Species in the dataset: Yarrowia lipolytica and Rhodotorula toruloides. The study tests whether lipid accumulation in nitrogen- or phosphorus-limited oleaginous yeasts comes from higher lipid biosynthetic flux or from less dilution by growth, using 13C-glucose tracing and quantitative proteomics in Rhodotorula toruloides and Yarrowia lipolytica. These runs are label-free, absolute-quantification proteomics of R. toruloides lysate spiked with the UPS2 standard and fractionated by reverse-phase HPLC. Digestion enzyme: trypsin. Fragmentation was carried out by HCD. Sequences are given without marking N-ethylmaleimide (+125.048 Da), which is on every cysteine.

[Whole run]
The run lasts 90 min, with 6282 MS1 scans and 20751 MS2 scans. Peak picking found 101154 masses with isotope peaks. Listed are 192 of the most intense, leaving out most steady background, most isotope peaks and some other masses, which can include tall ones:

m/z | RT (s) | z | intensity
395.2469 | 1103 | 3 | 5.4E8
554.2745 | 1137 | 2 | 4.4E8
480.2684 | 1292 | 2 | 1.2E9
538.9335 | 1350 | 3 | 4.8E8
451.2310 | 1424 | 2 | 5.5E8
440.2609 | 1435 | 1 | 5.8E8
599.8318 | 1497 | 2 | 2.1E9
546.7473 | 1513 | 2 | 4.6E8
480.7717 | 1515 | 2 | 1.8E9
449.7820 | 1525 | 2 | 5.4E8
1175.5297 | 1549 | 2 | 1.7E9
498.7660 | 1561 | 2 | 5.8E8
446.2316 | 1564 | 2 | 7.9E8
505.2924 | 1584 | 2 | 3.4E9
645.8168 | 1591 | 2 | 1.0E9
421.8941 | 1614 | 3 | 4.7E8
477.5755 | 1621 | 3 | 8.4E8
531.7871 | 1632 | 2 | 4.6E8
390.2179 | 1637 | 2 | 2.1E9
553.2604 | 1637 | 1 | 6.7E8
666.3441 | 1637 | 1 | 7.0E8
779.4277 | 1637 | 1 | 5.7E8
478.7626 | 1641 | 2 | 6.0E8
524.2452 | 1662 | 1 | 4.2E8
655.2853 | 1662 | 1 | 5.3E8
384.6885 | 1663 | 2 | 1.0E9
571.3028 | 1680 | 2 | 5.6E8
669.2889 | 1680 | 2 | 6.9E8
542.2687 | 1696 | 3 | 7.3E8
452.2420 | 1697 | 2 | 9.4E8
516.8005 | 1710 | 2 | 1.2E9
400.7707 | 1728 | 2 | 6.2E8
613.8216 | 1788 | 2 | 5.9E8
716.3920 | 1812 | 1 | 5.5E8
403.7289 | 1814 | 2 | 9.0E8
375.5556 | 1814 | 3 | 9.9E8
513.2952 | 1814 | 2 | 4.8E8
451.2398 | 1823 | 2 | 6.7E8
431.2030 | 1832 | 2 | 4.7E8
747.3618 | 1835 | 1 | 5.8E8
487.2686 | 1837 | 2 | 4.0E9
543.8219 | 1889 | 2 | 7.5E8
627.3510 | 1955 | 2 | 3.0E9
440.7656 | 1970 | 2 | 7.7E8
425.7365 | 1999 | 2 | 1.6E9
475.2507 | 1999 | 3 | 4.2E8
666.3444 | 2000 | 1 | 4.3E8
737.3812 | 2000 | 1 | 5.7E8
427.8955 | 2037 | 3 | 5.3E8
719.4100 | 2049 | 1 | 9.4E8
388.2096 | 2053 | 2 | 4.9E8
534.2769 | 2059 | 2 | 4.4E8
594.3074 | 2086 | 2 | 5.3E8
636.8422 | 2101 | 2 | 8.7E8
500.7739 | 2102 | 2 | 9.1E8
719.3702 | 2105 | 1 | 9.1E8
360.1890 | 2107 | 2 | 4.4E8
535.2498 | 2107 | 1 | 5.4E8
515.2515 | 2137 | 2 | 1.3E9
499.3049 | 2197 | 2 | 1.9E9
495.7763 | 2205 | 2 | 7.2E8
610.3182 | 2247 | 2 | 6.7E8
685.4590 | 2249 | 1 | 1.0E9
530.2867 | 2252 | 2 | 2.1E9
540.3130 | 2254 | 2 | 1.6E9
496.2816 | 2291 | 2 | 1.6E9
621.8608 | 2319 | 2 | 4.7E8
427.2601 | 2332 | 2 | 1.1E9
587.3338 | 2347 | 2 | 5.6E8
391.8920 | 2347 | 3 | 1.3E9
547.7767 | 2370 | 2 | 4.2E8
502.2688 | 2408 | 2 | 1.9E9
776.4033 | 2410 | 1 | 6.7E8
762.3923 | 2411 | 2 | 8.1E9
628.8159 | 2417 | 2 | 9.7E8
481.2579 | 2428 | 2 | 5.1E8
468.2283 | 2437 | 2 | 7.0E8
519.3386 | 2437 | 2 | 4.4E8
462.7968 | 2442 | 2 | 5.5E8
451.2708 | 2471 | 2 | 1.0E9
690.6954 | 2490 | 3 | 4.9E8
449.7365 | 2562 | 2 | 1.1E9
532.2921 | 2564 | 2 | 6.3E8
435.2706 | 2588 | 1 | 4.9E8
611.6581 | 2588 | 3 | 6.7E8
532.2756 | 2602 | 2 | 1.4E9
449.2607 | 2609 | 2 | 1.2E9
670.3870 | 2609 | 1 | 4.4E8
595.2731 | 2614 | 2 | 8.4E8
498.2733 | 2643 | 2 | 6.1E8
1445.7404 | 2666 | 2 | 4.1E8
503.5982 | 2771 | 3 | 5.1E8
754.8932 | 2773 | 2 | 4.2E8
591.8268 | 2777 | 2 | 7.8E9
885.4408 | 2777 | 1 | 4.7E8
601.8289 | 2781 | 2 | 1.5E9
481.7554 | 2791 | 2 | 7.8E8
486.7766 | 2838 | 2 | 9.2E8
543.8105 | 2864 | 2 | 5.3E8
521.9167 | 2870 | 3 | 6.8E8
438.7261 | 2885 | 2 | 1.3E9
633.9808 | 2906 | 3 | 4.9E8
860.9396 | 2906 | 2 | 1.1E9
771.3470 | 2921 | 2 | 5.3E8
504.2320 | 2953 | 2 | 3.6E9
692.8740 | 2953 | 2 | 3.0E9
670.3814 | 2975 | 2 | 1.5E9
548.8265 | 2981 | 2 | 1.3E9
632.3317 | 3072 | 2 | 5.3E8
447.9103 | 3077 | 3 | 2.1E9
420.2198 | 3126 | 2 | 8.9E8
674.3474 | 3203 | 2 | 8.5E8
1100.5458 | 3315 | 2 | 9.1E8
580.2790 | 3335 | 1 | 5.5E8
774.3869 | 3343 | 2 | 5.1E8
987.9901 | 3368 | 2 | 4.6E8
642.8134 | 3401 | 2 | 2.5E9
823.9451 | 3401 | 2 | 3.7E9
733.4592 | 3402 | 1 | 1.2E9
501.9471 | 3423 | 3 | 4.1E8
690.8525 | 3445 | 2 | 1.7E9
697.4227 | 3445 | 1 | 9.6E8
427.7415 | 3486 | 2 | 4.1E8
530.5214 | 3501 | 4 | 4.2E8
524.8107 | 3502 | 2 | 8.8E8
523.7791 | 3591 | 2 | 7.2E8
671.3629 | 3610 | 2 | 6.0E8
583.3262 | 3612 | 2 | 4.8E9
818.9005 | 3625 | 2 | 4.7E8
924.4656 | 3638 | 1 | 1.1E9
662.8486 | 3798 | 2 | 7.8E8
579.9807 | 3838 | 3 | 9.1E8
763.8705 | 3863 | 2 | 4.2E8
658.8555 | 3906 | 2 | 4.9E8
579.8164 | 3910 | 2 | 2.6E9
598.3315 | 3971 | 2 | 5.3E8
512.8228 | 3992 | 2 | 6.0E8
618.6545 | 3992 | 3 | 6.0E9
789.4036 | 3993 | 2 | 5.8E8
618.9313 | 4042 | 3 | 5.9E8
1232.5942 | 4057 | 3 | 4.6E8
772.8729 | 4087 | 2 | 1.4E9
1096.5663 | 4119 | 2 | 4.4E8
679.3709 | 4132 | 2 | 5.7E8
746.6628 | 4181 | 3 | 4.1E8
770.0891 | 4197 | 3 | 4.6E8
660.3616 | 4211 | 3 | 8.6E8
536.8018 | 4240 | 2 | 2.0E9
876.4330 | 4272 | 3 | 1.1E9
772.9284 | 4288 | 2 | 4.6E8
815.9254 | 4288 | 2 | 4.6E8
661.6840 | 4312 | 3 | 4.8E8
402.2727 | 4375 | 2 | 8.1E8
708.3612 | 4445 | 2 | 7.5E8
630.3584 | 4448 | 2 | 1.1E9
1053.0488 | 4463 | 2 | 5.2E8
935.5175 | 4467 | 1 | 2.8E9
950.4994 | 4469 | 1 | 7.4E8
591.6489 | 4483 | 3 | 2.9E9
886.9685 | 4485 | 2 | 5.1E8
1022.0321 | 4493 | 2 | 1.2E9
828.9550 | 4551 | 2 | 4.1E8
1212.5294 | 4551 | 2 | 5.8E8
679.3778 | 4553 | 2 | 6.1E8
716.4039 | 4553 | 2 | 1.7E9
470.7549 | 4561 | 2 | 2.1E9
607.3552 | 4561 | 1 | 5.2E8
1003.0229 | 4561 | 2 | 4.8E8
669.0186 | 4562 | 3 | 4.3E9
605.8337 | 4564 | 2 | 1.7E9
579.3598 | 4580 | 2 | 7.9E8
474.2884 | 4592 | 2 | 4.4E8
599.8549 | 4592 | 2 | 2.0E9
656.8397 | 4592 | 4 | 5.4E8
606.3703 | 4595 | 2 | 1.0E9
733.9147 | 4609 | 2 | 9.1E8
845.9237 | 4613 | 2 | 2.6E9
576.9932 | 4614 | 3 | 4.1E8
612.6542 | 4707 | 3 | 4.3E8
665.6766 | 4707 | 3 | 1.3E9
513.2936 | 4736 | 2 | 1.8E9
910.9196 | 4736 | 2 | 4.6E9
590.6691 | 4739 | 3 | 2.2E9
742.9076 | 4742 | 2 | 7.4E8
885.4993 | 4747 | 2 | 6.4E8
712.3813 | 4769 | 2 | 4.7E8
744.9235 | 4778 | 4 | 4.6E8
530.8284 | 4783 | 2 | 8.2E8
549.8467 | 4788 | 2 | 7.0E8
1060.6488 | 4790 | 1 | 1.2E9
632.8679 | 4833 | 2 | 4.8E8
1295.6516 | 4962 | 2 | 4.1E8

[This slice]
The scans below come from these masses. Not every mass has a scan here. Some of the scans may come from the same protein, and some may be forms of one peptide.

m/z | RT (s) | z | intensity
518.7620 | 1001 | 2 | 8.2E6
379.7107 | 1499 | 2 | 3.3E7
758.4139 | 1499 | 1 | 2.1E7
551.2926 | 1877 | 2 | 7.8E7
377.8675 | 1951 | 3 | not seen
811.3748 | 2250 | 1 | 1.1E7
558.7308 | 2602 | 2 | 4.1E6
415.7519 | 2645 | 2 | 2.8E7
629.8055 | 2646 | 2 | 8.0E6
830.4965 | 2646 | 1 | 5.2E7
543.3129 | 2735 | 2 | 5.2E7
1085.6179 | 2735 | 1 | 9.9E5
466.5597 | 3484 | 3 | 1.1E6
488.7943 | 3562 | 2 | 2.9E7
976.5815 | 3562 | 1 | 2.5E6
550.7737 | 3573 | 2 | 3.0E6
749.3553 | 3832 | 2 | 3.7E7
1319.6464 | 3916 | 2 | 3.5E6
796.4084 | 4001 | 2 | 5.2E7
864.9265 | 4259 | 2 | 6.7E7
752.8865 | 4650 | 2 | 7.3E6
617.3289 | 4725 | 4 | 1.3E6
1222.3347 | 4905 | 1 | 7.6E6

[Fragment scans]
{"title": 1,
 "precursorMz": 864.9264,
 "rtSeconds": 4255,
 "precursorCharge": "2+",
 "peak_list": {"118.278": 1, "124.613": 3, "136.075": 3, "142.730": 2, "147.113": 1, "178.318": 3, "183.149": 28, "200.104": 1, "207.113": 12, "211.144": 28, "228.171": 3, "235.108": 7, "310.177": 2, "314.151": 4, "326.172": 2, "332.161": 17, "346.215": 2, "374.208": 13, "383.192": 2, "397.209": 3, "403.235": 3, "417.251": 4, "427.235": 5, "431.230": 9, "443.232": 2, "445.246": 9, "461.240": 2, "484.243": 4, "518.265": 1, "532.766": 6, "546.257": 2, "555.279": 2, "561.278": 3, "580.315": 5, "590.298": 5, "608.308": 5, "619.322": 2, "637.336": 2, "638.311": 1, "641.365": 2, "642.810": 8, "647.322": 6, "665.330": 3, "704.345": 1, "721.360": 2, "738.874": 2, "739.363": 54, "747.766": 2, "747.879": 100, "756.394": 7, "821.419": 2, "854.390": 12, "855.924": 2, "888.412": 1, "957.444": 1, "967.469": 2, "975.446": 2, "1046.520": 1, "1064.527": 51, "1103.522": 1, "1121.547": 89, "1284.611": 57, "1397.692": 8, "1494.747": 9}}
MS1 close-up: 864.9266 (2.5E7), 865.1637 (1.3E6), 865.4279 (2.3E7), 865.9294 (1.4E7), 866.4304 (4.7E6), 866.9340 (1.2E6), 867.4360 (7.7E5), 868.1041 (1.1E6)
Best hit: SFPLYGPIDPSASSYK
Match confidence: almost certain
Other candidates: none in contention
Assigned peaks: immonium Y = 136.075 | y1 = 147.113 | PL-CO internal = 183.149 | a2 = 207.113 | PL internal = 211.144 | b2 = 235.108 | y2 = 310.177 | b3-H2O = 314.151 | PID internal = 326.172 | b3 = 332.161 | PLY internal = 374.208 | GPID internal = 383.192 | y3 = 397.209 | a4 = 417.251 | b4-H2O = 427.235 | PLYG internal = 431.230 | b4 = 445.246 | y4 = 484.243 | y10++ = 532.766 | y5 = 555.279 | y11++ = 561.278 | a5 = 580.315 | b5-H2O = 590.298 | b5 = 608.308 | a6 = 637.336 | PLYGPI internal = 641.365 | y12++ = 642.810 | b6-H2O = 647.322 | b6 = 665.330 | y14-H2O++ = 738.874 | y7 = 739.363 | y14++ = 747.879 | y15++ = 821.419 | y8 = 854.390 | prec-H2O++ = 855.924 | y9 = 967.469 | y10-H2O = 1046.520 | y10 = 1064.527 | y11 = 1121.547 | y12 = 1284.611 | y13 = 1397.692 | y14 = 1494.747

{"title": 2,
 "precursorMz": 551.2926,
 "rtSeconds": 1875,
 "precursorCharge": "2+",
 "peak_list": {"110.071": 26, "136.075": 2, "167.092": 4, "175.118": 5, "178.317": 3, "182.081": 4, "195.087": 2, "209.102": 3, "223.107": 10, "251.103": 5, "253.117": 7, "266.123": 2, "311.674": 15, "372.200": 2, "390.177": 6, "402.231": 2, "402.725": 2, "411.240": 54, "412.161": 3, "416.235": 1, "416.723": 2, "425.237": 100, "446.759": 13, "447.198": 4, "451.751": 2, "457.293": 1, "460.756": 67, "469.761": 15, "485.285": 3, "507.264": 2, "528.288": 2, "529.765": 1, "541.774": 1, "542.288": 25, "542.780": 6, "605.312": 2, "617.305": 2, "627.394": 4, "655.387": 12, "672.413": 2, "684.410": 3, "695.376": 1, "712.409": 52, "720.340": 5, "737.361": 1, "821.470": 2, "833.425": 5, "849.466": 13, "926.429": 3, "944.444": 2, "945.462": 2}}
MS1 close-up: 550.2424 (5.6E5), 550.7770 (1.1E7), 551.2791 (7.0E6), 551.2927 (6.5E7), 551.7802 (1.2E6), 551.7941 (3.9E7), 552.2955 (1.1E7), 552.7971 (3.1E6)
Best hit: RSQLGLGHAY
Match confidence: almost certain
Other candidates: none in contention
Assigned peaks: immonium H = 110.071 | immonium Y = 136.075 | GH-CO internal = 167.092 | y1 = 182.081 | GH internal = 195.087 | HA internal = 209.102 | y2 = 253.117 | GHA internal = 266.123 | b3 = 372.200 | y3 = 390.177 | b8-H2O++ = 416.235 | b8-NH3++ = 416.723 | b8++ = 425.237 | y4 = 447.198 | b9-H2O++ = 451.751 | b9++ = 460.756 | b4 = 485.285 | prec-H2O++ = 542.288 | prec-NH3++ = 542.780 | y6 = 617.305 | a6 = 627.394 | b6 = 655.387 | a7 = 684.410 | b7-NH3 = 695.376 | b7 = 712.409 | a8 = 821.470 | b8 = 849.466

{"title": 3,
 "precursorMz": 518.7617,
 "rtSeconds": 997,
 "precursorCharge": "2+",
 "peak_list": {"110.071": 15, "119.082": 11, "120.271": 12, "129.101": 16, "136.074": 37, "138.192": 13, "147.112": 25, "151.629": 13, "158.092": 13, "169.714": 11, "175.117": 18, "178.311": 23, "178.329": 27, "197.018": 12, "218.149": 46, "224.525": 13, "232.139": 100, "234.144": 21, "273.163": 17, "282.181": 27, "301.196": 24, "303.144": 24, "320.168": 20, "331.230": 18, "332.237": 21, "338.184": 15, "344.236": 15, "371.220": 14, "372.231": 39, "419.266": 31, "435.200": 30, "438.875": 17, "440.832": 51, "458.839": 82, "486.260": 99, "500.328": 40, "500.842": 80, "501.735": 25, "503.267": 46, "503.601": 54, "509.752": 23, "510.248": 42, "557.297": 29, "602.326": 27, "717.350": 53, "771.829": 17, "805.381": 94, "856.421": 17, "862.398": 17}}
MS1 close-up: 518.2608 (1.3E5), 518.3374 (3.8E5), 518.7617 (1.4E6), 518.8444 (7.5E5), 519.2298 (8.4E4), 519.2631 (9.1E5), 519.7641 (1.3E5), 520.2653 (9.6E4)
Best hit: YRDQLEGR
Match confidence: about even
Other candidates: none in contention
Assigned peaks: immonium Y = 136.074 | y1-NH3 = 158.092 | y1 = 175.117 | y2 = 232.139 | b2-NH3 = 303.144 | b2 = 320.168 | b3 = 435.200 | prec-H2O++ = 509.752 | prec-NH3++ = 510.248 | y5 = 602.326 | y6 = 717.350 | b6 = 805.381 | y7-NH3 = 856.421 | b7 = 862.398

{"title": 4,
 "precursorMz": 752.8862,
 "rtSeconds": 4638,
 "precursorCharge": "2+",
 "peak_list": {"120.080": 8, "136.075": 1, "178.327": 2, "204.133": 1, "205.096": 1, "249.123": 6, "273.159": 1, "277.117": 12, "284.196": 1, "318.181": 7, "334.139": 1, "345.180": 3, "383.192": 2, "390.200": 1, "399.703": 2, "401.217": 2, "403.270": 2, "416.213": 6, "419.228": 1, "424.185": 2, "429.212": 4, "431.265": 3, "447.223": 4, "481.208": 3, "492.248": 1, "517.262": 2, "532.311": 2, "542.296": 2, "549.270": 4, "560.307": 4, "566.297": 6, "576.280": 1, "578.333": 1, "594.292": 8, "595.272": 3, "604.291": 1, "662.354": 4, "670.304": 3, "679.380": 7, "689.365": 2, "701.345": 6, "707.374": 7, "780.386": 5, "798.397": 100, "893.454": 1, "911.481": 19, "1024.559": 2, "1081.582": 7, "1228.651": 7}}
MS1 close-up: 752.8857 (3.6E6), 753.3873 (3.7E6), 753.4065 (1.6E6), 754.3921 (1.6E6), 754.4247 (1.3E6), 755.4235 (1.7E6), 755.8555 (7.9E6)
Best hit: FEFGLLPPSTPDGK
Match confidence: almost certain
Other candidates: none in contention
Assigned peaks: immonium F = 120.080 | y2 = 204.133 | FG internal = 205.096 | a2 = 249.123 | b2 = 277.117 | GLL internal = 284.196 | FGL internal = 318.181 | EFG internal = 334.139 | PPST internal = 383.192 | y8++ = 399.703 | y4 = 416.213 | b3 = 424.185 | FGLL internal = 431.265 | EFGL internal = 447.223 | b4 = 481.208 | y5 = 517.262 | a5 = 566.297 | b5-H2O = 576.280 | b5 = 594.292 | PPSTPD internal = 595.272 | y6 = 604.291 | a6 = 679.380 | b6-H2O = 689.365 | y7 = 701.345 | b6 = 707.374 | y8-H2O = 780.386 | y8 = 798.397 | y9 = 911.481 | y10 = 1024.559 | y11 = 1081.582 | y12 = 1228.651

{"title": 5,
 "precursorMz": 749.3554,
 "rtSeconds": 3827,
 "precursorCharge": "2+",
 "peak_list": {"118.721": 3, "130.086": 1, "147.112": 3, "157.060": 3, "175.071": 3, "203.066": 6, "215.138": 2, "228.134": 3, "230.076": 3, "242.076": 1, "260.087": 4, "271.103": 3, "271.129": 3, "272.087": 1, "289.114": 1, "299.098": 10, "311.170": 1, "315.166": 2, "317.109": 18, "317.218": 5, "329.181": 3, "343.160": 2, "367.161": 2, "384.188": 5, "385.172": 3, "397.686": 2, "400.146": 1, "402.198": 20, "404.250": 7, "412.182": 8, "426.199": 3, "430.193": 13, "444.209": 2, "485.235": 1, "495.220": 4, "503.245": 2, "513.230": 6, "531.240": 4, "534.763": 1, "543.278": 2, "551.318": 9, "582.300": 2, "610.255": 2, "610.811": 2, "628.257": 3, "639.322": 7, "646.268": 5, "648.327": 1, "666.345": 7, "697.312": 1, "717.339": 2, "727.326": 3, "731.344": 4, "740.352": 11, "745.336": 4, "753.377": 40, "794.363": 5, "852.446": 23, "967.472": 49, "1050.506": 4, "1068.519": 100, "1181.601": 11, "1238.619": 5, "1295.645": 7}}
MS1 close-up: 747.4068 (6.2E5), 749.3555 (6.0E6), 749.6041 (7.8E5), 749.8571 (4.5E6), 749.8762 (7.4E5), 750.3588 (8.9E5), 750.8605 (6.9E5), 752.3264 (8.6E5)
Best hit: SDGGLTDVSDFSGLK
Match confidence: almost certain
Other candidates: none in contention
Assigned peaks: y1-NH3 = 130.086 | y1 = 147.112 | a2 = 175.071 | b2 = 203.066 | LT internal = 215.138 | GGL internal = 228.134 | DGG internal = 230.076 | b3-H2O = 242.076 | b3 = 260.087 | a4 = 289.114 | b4-H2O = 299.098 | b4 = 317.109 | y3 = 317.218 | GGLT internal = 329.181 | DGGL internal = 343.160 | a5 = 402.198 | y4 = 404.250 | b5-H2O = 412.182 | b5 = 430.193 | a6 = 503.245 | b6-H2O = 513.230 | b6 = 531.240 | y10++ = 534.763 | y5 = 551.318 | y11-H2O++ = 582.300 | y12-H2O++ = 610.811 | b7-H2O = 628.257 | y13-H2O++ = 639.322 | b7 = 646.268 | y13++ = 648.327 | y6 = 666.345 | a8 = 717.339 | b8-H2O = 727.326 | prec-H2O++ = 740.352 | b8 = 745.336 | y7 = 753.377 | y8 = 852.446 | y9 = 967.472 | y10-H2O = 1050.506 | y10 = 1068.519 | y11 = 1181.601 | y12 = 1238.619 | y13 = 1295.645

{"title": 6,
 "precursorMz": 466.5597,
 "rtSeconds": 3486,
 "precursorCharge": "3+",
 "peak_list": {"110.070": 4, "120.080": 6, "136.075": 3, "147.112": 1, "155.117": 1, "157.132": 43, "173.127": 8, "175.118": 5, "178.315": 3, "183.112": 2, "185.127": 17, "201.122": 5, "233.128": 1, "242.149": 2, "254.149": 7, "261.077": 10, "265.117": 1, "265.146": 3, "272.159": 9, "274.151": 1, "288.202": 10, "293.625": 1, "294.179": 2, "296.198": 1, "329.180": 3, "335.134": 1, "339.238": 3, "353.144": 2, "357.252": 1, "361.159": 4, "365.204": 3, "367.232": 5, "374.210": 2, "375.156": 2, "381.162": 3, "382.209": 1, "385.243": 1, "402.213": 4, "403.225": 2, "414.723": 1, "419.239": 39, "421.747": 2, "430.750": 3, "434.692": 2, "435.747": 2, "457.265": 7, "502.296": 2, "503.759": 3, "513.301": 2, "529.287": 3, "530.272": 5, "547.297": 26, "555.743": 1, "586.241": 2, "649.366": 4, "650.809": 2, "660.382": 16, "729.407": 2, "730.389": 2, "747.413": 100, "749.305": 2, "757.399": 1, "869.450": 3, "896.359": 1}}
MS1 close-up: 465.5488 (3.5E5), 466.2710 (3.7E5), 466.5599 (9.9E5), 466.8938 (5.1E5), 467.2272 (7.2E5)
Best hit: PYMHGYFVDLR
Match confidence: highly likely
Other candidates: none in contention
Assigned peaks: immonium H = 110.070 | immonium F = 120.080 | immonium Y = 136.075 | y1 = 175.118 | a2 = 233.128 | b4++ = 265.117 | y2 = 288.202 | b5++ = 293.625 | b6++ = 375.156 | y3 = 403.225 | y4 = 502.296 | y8++ = 503.759 | b9++ = 555.743 | b5 = 586.241 | y5 = 649.366 | y10++ = 650.809 | b6 = 749.305 | y7 = 869.450 | b7 = 896.359

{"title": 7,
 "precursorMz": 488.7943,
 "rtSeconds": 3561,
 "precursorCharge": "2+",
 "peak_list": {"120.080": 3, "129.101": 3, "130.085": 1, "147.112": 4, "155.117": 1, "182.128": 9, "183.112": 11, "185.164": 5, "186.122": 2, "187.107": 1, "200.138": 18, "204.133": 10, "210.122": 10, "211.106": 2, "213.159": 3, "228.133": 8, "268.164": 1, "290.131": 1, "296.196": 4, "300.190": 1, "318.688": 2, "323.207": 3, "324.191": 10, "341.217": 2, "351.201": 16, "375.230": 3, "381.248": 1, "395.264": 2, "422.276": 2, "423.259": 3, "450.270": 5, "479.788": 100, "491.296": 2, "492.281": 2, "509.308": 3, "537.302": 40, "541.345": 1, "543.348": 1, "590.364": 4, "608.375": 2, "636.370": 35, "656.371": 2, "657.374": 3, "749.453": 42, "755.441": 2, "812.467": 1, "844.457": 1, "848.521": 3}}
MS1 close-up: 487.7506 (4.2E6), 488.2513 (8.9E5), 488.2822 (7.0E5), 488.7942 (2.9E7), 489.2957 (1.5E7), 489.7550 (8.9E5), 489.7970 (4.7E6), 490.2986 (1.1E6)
Best hit: QVIVSVFGK
Match confidence: almost certain
Other candidates: none in contention
Assigned peaks: immonium F = 120.080 | y1-H2O = 129.101 | y1-NH3 = 130.085 | y1 = 147.112 | VI-CO internal = 185.164 | y2-H2O = 186.122 | y2-NH3 = 187.107 | a2 = 200.138 | y2 = 204.133 | b2-H2O = 210.122 | b2-NH3 = 211.106 | VI internal = 213.159 | b2 = 228.133 | IVS internal = 300.190 | y6++ = 318.688 | b3-H2O = 323.207 | b3-NH3 = 324.191 | b3 = 341.217 | y3 = 351.201 | y7++ = 375.230 | b4-H2O = 422.276 | b4-NH3 = 423.259 | y4 = 450.270 | prec-H2O++ = 479.788 | b5-H2O = 509.308 | y5 = 537.302 | b6-H2O = 608.375 | y6 = 636.370 | y7 = 749.453 | b7-H2O = 755.441 | b8-H2O = 812.467 | y8 = 848.521

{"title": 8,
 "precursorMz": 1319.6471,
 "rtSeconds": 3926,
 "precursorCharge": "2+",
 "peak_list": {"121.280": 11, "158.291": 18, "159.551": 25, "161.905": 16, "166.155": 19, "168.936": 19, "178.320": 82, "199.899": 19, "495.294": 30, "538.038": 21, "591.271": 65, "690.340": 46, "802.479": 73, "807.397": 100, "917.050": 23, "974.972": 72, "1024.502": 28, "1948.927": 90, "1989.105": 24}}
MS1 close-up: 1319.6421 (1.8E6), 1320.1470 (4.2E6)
Best hit: EVYGAAVPQDSTSEDSSLPPLPPGPK
Match confidence: about even
Other candidates: none in contention
Assigned peaks: y5 = 495.294 | b6 = 591.271 | b7 = 690.340 | y8 = 802.479 | y19++ = 974.972 | y20++ = 1024.502 | y19 = 1948.927

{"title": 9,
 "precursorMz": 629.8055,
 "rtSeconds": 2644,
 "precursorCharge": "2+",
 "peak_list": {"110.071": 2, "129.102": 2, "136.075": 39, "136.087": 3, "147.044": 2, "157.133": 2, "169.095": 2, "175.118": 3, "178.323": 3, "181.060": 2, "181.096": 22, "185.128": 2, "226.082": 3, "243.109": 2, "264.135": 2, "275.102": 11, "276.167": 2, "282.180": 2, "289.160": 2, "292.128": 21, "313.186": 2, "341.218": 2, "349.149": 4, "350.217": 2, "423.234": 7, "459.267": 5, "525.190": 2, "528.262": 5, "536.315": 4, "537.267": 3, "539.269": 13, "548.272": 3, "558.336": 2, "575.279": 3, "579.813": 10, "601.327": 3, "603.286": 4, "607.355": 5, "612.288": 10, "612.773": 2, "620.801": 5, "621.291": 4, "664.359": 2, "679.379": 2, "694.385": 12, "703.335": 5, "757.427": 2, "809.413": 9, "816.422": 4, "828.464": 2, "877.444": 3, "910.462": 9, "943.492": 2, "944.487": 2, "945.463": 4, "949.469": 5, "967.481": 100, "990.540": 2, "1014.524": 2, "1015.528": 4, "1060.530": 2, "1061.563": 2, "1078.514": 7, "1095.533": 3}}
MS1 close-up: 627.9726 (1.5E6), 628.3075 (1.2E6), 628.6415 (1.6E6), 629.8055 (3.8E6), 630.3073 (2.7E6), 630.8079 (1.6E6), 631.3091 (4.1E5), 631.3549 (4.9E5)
Best hit: YQGTDSALFTR
Match confidence: almost certain
Other candidates: none in contention
Assigned peaks: immonium Y = 136.075 | AL-CO internal = 157.133 | y1 = 175.118 | AL internal = 185.128 | a2 = 264.135 | b2-NH3 = 275.102 | y2 = 276.167 | b2 = 292.128 | b3 = 349.149 | y3 = 423.234 | y4 = 536.315 | y10-H2O++ = 539.269 | y10++ = 548.272 | y5 = 607.355 | prec-H2O++ = 620.801 | prec-NH3++ = 621.291 | y6 = 694.385 | y7 = 809.413 | y8 = 910.462 | y9-H2O = 949.469 | y9 = 967.481 | y10-NH3 = 1078.514 | y10 = 1095.533

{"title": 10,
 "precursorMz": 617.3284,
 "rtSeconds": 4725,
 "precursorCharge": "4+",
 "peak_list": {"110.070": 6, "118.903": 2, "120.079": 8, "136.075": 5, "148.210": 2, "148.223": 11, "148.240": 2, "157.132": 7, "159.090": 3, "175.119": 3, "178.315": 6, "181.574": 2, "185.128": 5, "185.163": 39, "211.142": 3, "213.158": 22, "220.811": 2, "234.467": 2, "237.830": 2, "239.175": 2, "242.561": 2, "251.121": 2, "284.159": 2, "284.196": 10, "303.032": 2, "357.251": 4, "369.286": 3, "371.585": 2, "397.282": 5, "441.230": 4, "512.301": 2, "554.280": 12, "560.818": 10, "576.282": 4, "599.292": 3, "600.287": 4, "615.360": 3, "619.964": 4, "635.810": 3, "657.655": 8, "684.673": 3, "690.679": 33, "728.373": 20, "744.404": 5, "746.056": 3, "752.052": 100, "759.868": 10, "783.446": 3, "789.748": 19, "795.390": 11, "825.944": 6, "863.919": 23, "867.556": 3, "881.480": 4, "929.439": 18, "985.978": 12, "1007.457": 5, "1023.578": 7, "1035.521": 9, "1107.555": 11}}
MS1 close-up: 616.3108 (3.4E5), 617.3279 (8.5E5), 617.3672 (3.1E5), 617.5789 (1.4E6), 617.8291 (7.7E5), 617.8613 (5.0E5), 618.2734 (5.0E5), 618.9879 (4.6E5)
Best hit: VLAIVLMHAFTYPEHEQQIAR
Match confidence: almost certain
Other candidates: none in contention
Assigned peaks: immonium H = 110.070 | immonium F = 120.079 | immonium Y = 136.075 | LA-CO internal = 157.132 | y1 = 175.119 | LA internal = 185.128 | a2 = 185.163 | b2 = 213.158 | b3 = 284.196 | a4 = 369.286 | b4 = 397.282 | y7++ = 441.230 | y9++ = 554.280 | y14+++ = 576.282 | y5 = 615.360 | y15+++ = 619.964 | y10++ = 635.810 | y16+++ = 657.655 | y17+++ = 690.679 | y18+++ = 728.373 | y6 = 744.404 | y19+++ = 752.052 | y12++ = 759.868 | y20+++ = 789.748 | y13++ = 795.390 | y14++ = 863.919 | y15++ = 929.439 | y16++ = 985.978 | y17++ = 1035.521 | y9 = 1107.555

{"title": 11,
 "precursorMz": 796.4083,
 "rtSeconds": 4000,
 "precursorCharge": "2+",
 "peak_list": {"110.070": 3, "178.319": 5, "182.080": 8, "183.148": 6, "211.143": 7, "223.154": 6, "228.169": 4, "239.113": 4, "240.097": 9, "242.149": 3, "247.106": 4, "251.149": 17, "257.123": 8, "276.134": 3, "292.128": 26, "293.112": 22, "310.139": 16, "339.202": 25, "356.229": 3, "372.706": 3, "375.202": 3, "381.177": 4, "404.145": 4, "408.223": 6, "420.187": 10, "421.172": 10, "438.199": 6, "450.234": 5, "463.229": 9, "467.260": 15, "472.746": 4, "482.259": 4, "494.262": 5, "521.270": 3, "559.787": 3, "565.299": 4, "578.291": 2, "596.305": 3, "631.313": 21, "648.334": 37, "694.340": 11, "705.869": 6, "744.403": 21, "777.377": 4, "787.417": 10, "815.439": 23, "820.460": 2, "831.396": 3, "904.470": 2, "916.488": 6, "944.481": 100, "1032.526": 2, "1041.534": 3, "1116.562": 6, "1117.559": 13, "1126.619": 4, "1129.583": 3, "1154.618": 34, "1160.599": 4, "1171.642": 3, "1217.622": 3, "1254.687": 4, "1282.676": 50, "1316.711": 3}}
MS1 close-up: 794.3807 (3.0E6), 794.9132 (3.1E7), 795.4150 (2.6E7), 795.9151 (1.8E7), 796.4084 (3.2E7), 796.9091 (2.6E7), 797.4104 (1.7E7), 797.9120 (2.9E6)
Best hit: HLPDPALAEPLQQY
Match confidence: almost certain
Other candidates: none in contention
Assigned peaks: immonium H = 110.070 | y1 = 182.080 | LP-CO internal = 183.148 | LP internal = 211.143 | a2 = 223.154 | LQ internal = 242.149 | b2 = 251.149 | QQ internal = 257.123 | y2-H2O = 292.128 | y2-NH3 = 293.112 | y2 = 310.139 | PLQ internal = 339.202 | b7++ = 372.706 | PDPA internal = 381.177 | b8++ = 408.223 | y3-H2O = 420.187 | y3-NH3 = 421.172 | y3 = 438.199 | b4 = 463.229 | PLQQ internal = 467.260 | b9++ = 472.746 | PALAE internal = 482.259 | PDPAL internal = 494.262 | b10++ = 521.270 | PDPALA internal = 565.299 | b6 = 631.313 | y5 = 648.334 | b13++ = 705.869 | b7 = 744.403 | y6 = 777.377 | b8 = 815.439 | a9 = 916.488 | b9 = 944.481 | y9 = 1032.526 | b10 = 1041.534 | a11 = 1126.619 | y10 = 1129.583 | b11 = 1154.618 | a12 = 1254.687 | b12 = 1282.676

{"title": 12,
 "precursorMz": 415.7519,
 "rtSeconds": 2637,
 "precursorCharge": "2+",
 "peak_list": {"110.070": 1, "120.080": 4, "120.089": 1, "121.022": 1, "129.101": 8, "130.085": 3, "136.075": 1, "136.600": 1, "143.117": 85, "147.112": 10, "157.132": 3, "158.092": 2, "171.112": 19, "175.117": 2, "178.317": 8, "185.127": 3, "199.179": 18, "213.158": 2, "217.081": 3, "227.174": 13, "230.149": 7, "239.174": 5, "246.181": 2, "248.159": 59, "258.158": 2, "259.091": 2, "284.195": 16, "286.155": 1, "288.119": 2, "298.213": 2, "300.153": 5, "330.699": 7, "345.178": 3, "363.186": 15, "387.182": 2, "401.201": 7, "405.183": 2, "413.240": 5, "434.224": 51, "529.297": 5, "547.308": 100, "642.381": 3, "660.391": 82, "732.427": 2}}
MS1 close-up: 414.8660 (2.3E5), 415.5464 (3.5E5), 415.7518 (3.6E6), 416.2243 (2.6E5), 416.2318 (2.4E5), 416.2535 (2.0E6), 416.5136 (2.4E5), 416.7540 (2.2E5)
Best hit: GLILADTK
Match confidence: almost certain
Other candidates: none in contention
Assigned peaks: y1-H2O = 129.101 | y1-NH3 = 130.085 | a2 = 143.117 | y1 = 147.112 | LA-CO internal = 157.132 | b2 = 171.112 | LA internal = 185.127 | LI-CO internal = 199.179 | DT internal = 217.081 | LI internal = 227.174 | y2-H2O = 230.149 | y2 = 248.159 | b3 = 284.195 | ADT internal = 288.119 | ILA internal = 298.213 | LAD internal = 300.153 | y6++ = 330.699 | y3-H2O = 345.178 | y3 = 363.186 | LADT internal = 401.201 | ILAD internal = 413.240 | y4 = 434.224 | y5-H2O = 529.297 | y5 = 547.308 | y6-H2O = 642.381 | y6 = 660.391

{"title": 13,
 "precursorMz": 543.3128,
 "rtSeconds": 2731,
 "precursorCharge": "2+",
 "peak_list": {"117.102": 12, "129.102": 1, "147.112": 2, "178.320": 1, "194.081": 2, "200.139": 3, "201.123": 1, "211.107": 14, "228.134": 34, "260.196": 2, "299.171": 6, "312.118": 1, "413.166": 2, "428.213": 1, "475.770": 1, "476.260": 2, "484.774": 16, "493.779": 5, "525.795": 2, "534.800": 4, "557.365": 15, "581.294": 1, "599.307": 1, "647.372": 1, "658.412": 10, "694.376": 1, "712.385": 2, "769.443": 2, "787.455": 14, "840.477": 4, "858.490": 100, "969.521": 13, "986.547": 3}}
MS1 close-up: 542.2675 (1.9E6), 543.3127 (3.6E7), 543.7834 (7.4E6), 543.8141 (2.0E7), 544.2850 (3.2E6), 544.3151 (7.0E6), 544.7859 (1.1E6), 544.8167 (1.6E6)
Best hit: VQAETPSLLK
Match confidence: almost certain
Other candidates: none in contention
Assigned peaks: y1-H2O = 129.102 | y1 = 147.112 | a2 = 200.139 | SL internal = 201.123 | b2-NH3 = 211.107 | b2 = 228.134 | y2 = 260.196 | b3 = 299.171 | b4 = 428.213 | y9-H2O++ = 484.774 | y9++ = 493.779 | prec-NH3++ = 534.800 | y5 = 557.365 | y6 = 658.412 | y7-H2O = 769.443 | y7 = 787.455 | y8-H2O = 840.477 | y8 = 858.490 | y9-NH3 = 969.521 | y9 = 986.547

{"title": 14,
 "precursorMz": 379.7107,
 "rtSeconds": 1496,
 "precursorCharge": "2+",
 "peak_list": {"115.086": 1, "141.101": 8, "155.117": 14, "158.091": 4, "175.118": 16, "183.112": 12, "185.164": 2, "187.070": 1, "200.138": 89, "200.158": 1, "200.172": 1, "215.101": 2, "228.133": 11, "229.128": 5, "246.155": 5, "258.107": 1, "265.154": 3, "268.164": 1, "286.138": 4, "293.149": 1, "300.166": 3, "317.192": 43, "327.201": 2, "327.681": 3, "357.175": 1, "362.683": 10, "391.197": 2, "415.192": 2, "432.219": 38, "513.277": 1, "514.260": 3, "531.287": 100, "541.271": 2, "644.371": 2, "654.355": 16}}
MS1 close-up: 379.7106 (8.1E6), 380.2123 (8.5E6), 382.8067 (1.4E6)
Best hit: NIVDAAR
Match confidence: almost certain
Other candidates: none in contention
Assigned peaks: y1-NH3 = 158.091 | y1 = 175.118 | DA internal = 187.070 | a2 = 200.138 | VD internal = 215.101 | b2 = 228.133 | y2-NH3 = 229.128 | y2 = 246.155 | DAA internal = 258.107 | VDA internal = 286.138 | y3-NH3 = 300.166 | y3 = 317.192 | b3 = 327.201 | VDAA internal = 357.175 | y4-NH3 = 415.192 | y4 = 432.219 | y5-H2O = 513.277 | y5-NH3 = 514.260 | y5 = 531.287 | y6 = 644.371

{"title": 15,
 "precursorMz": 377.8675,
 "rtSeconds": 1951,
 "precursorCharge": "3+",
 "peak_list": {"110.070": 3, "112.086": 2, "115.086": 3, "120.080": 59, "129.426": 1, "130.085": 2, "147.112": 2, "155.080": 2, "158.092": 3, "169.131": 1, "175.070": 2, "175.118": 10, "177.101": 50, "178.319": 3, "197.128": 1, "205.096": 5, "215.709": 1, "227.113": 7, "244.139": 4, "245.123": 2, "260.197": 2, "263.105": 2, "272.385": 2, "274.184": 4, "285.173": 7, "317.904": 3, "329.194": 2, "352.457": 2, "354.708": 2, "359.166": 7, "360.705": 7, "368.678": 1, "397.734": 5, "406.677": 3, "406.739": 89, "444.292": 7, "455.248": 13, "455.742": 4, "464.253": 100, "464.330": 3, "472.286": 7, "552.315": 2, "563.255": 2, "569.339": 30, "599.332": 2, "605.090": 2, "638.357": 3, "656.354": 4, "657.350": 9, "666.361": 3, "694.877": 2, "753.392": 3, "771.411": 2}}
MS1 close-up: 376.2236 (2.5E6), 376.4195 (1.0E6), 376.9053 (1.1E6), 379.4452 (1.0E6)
Best hit: GFDSRPPLSR
Match confidence: almost certain
Other candidates: none in contention
Assigned peaks: immonium R-NH3 = 112.086 | immonium F = 120.080 | y1-NH3 = 158.092 | y1 = 175.118 | a2 = 177.101 | b2 = 205.096 | y2-H2O = 244.139 | y2-NH3 = 245.123 | y5++ = 285.173 | y6-NH3++ = 354.708 | DSR internal = 359.166 | y7-H2O++ = 397.734 | y7++ = 406.739 | y8-H2O++ = 455.248 | y8-NH3++ = 455.742 | y8++ = 464.253 | y4 = 472.286 | y5-NH3 = 552.315 | b5 = 563.255 | y5 = 569.339

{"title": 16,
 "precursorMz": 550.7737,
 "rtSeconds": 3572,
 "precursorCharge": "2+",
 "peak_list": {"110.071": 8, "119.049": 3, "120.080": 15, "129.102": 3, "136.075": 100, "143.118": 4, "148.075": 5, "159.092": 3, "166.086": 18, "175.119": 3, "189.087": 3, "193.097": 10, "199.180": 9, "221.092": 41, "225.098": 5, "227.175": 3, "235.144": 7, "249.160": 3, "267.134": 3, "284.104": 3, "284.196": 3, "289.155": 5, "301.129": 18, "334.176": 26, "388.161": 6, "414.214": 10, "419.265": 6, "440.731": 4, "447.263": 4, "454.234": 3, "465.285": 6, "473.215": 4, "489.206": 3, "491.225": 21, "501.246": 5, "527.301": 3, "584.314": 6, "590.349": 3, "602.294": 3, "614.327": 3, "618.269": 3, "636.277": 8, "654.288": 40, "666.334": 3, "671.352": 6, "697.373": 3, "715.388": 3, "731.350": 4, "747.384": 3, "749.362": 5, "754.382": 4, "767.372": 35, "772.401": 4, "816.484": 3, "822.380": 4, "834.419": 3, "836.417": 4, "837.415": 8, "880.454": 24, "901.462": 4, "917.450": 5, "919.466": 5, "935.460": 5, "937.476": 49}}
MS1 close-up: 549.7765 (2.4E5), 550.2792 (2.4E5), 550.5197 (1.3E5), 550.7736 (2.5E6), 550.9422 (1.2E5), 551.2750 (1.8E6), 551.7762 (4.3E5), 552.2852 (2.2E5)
Best hit: YGLIYHSTF
Match confidence: almost certain
Other candidates: none in contention
Assigned peaks: immonium H = 110.071 | immonium F = 120.080 | immonium Y = 136.075 | y1-H2O = 148.075 | y1 = 166.086 | ST internal = 189.087 | a2 = 193.097 | LI-CO internal = 199.180 | b2 = 221.092 | HS internal = 225.098 | LI internal = 227.175 | y2 = 267.134 | GLI internal = 284.196 | YH internal = 301.129 | b3 = 334.176 | YHS internal = 388.161 | IYH internal = 414.214 | a4 = 419.265 | y7++ = 440.731 | b4 = 447.263 | y4-H2O = 473.215 | YHST internal = 489.206 | y4 = 491.225 | IYHS internal = 501.246 | LIYH internal = 527.301 | y5-H2O = 636.277 | y5 = 654.288 | b6 = 747.384 | y6-H2O = 749.362 | y6 = 767.372 | b7 = 834.419 | y7 = 880.454 | b8-H2O = 917.450 | y8-H2O = 919.466 | b8 = 935.460 | y8 = 937.476

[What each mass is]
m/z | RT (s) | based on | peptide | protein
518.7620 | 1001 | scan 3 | YRDQLEGR (only a guess) | Phosphoribosylaminoimidazole-succinocarboxamide synthase (A0A0K3C8G2), if the peptide is right
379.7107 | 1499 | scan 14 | NIVDAAR | Nucleolar protein 56 (A0A061ATF1)
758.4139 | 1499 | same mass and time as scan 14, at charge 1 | NIVDAAR | Nucleolar protein 56 (A0A061ATF1)
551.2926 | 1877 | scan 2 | RSQLGLGHAY | Nucleolar protein 56 (A0A061ATF1)
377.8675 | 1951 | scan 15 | GFDSRPPLSR | BY PROTMAP: gi|472583758|gb|EMS21382.1| MFS monocarboxylate transporter [Rhodosporidium toruloides NP11] gi|647402176|emb|CDR48456.1| RHTO0S18e00452g1_1 [Rhodosporidium toruloides] (A0A0K3CH15)
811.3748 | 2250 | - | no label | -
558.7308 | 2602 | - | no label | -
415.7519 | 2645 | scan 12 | GLILADTK | Phosphoribosylaminoimidazole-succinocarboxamide synthase (A0A0K3C8G2)
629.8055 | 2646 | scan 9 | YQGTDSALFTR | 5-oxoprolinase (A0A0K3CGA1)
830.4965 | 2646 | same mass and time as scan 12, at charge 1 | GLILADTK | Phosphoribosylaminoimidazole-succinocarboxamide synthase (A0A0K3C8G2)
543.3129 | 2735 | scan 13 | VQAETPSLLK | Nucleolar rRNA processing-related protein (A0A2T0A9E1)
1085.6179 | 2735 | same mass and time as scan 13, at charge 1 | VQAETPSLLK | Nucleolar rRNA processing-related protein (A0A2T0A9E1)
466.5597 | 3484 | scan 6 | PYMHGYFVDLR | Nucleolar rRNA processing-related protein (A0A2T0A9E1)
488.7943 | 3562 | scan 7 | QVIVSVFGK | BY PROTMAP: gi|472587860|gb|EMS25356.1| CORD and CS domain containing protein [Rhodosporidium toruloides NP11] gi|647401638|emb|CDR48015.1| RHTO0S15e05006g1_1 [Rhodosporidium toruloides] (A0A0K3CLK2)
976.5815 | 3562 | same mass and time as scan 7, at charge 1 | QVIVSVFGK | BY PROTMAP: gi|472587860|gb|EMS25356.1| CORD and CS domain containing protein [Rhodosporidium toruloides NP11] gi|647401638|emb|CDR48015.1| RHTO0S15e05006g1_1 [Rhodosporidium toruloides] (A0A0K3CLK2)
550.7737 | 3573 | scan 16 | YGLIYHSTF | Nucleolar protein 56 (A0A061ATF1)
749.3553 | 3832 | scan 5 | SDGGLTDVSDFSGLK | 5-oxoprolinase (A0A0K3CGA1)
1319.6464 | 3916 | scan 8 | EVYGAAVPQDSTSEDSSLPPLPPGPK (uncertain) | BY PROTMAP: gi|472587860|gb|EMS25356.1| CORD and CS domain containing protein [Rhodosporidium toruloides NP11] gi|647401638|emb|CDR48015.1| RHTO0S15e05006g1_1 [Rhodosporidium toruloides] (A0A0K3CLK2), if the peptide is right
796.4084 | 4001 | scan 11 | HLPDPALAEPLQQY | Phosphoribosylaminoimidazole-succinocarboxamide synthase (A0A0K3C8G2)
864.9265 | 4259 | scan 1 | SFPLYGPIDPSASSYK | BY PROTMAP: gi|472587860|gb|EMS25356.1| CORD and CS domain containing protein [Rhodosporidium toruloides NP11] gi|647401638|emb|CDR48015.1| RHTO0S15e05006g1_1 [Rhodosporidium toruloides] (A0A0K3CLK2)
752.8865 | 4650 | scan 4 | FEFGLLPPSTPDGK | Phosphoribosylaminoimidazole-succinocarboxamide synthase (A0A0K3C8G2)
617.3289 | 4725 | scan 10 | VLAIVLMHAFTYPEHEQQIAR | 5-oxoprolinase (A0A0K3CGA1)
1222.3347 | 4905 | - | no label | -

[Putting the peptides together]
- Scans 1 and 7: 2 peptides of BY PROTMAP: gi|472587860|gb|EMS25356.1| CORD and CS domain containing protein [Rhodosporidium toruloides NP11] gi|647401638|emb|CDR48015.1| RHTO0S15e05006g1_1 [Rhodosporidium toruloides] (FGENESH: predicted gene_7.337, A0A0K3CLK2). These scans cover residues 239-247 and 278-293 of its 356 residues. Scan 8 may belong here too.
- Scans 2, 14 and 16: 3 peptides of Nucleolar protein 56 (RHTO0S_05e08856g, A0A061ATF1). These scans cover residues 141-150, 242-248 and 347-355 of its 510 residues.
- Scans 4, 11 and 12: 3 peptides of Phosphoribosylaminoimidazole-succinocarboxamide synthase (FGENESH: predicted gene_1.763, A0A0K3C8G2). These scans cover residues 182-195 and 211-232 of its 320 residues. Scan 3 may belong here too.
- Scans 5, 9 and 10: 3 peptides of 5-oxoprolinase (FGENESH: predicted gene_7.209, A0A0K3CGA1). These scans cover residues 220-240, 319-333 and 618-628 of its 766 residues.
- Scans 6 and 13: 2 peptides of Nucleolar rRNA processing-related protein (AAT19DRAFT_14889, A0A2T0A9E1). These scans cover residues 466-476 and 564-573 of its 836 residues.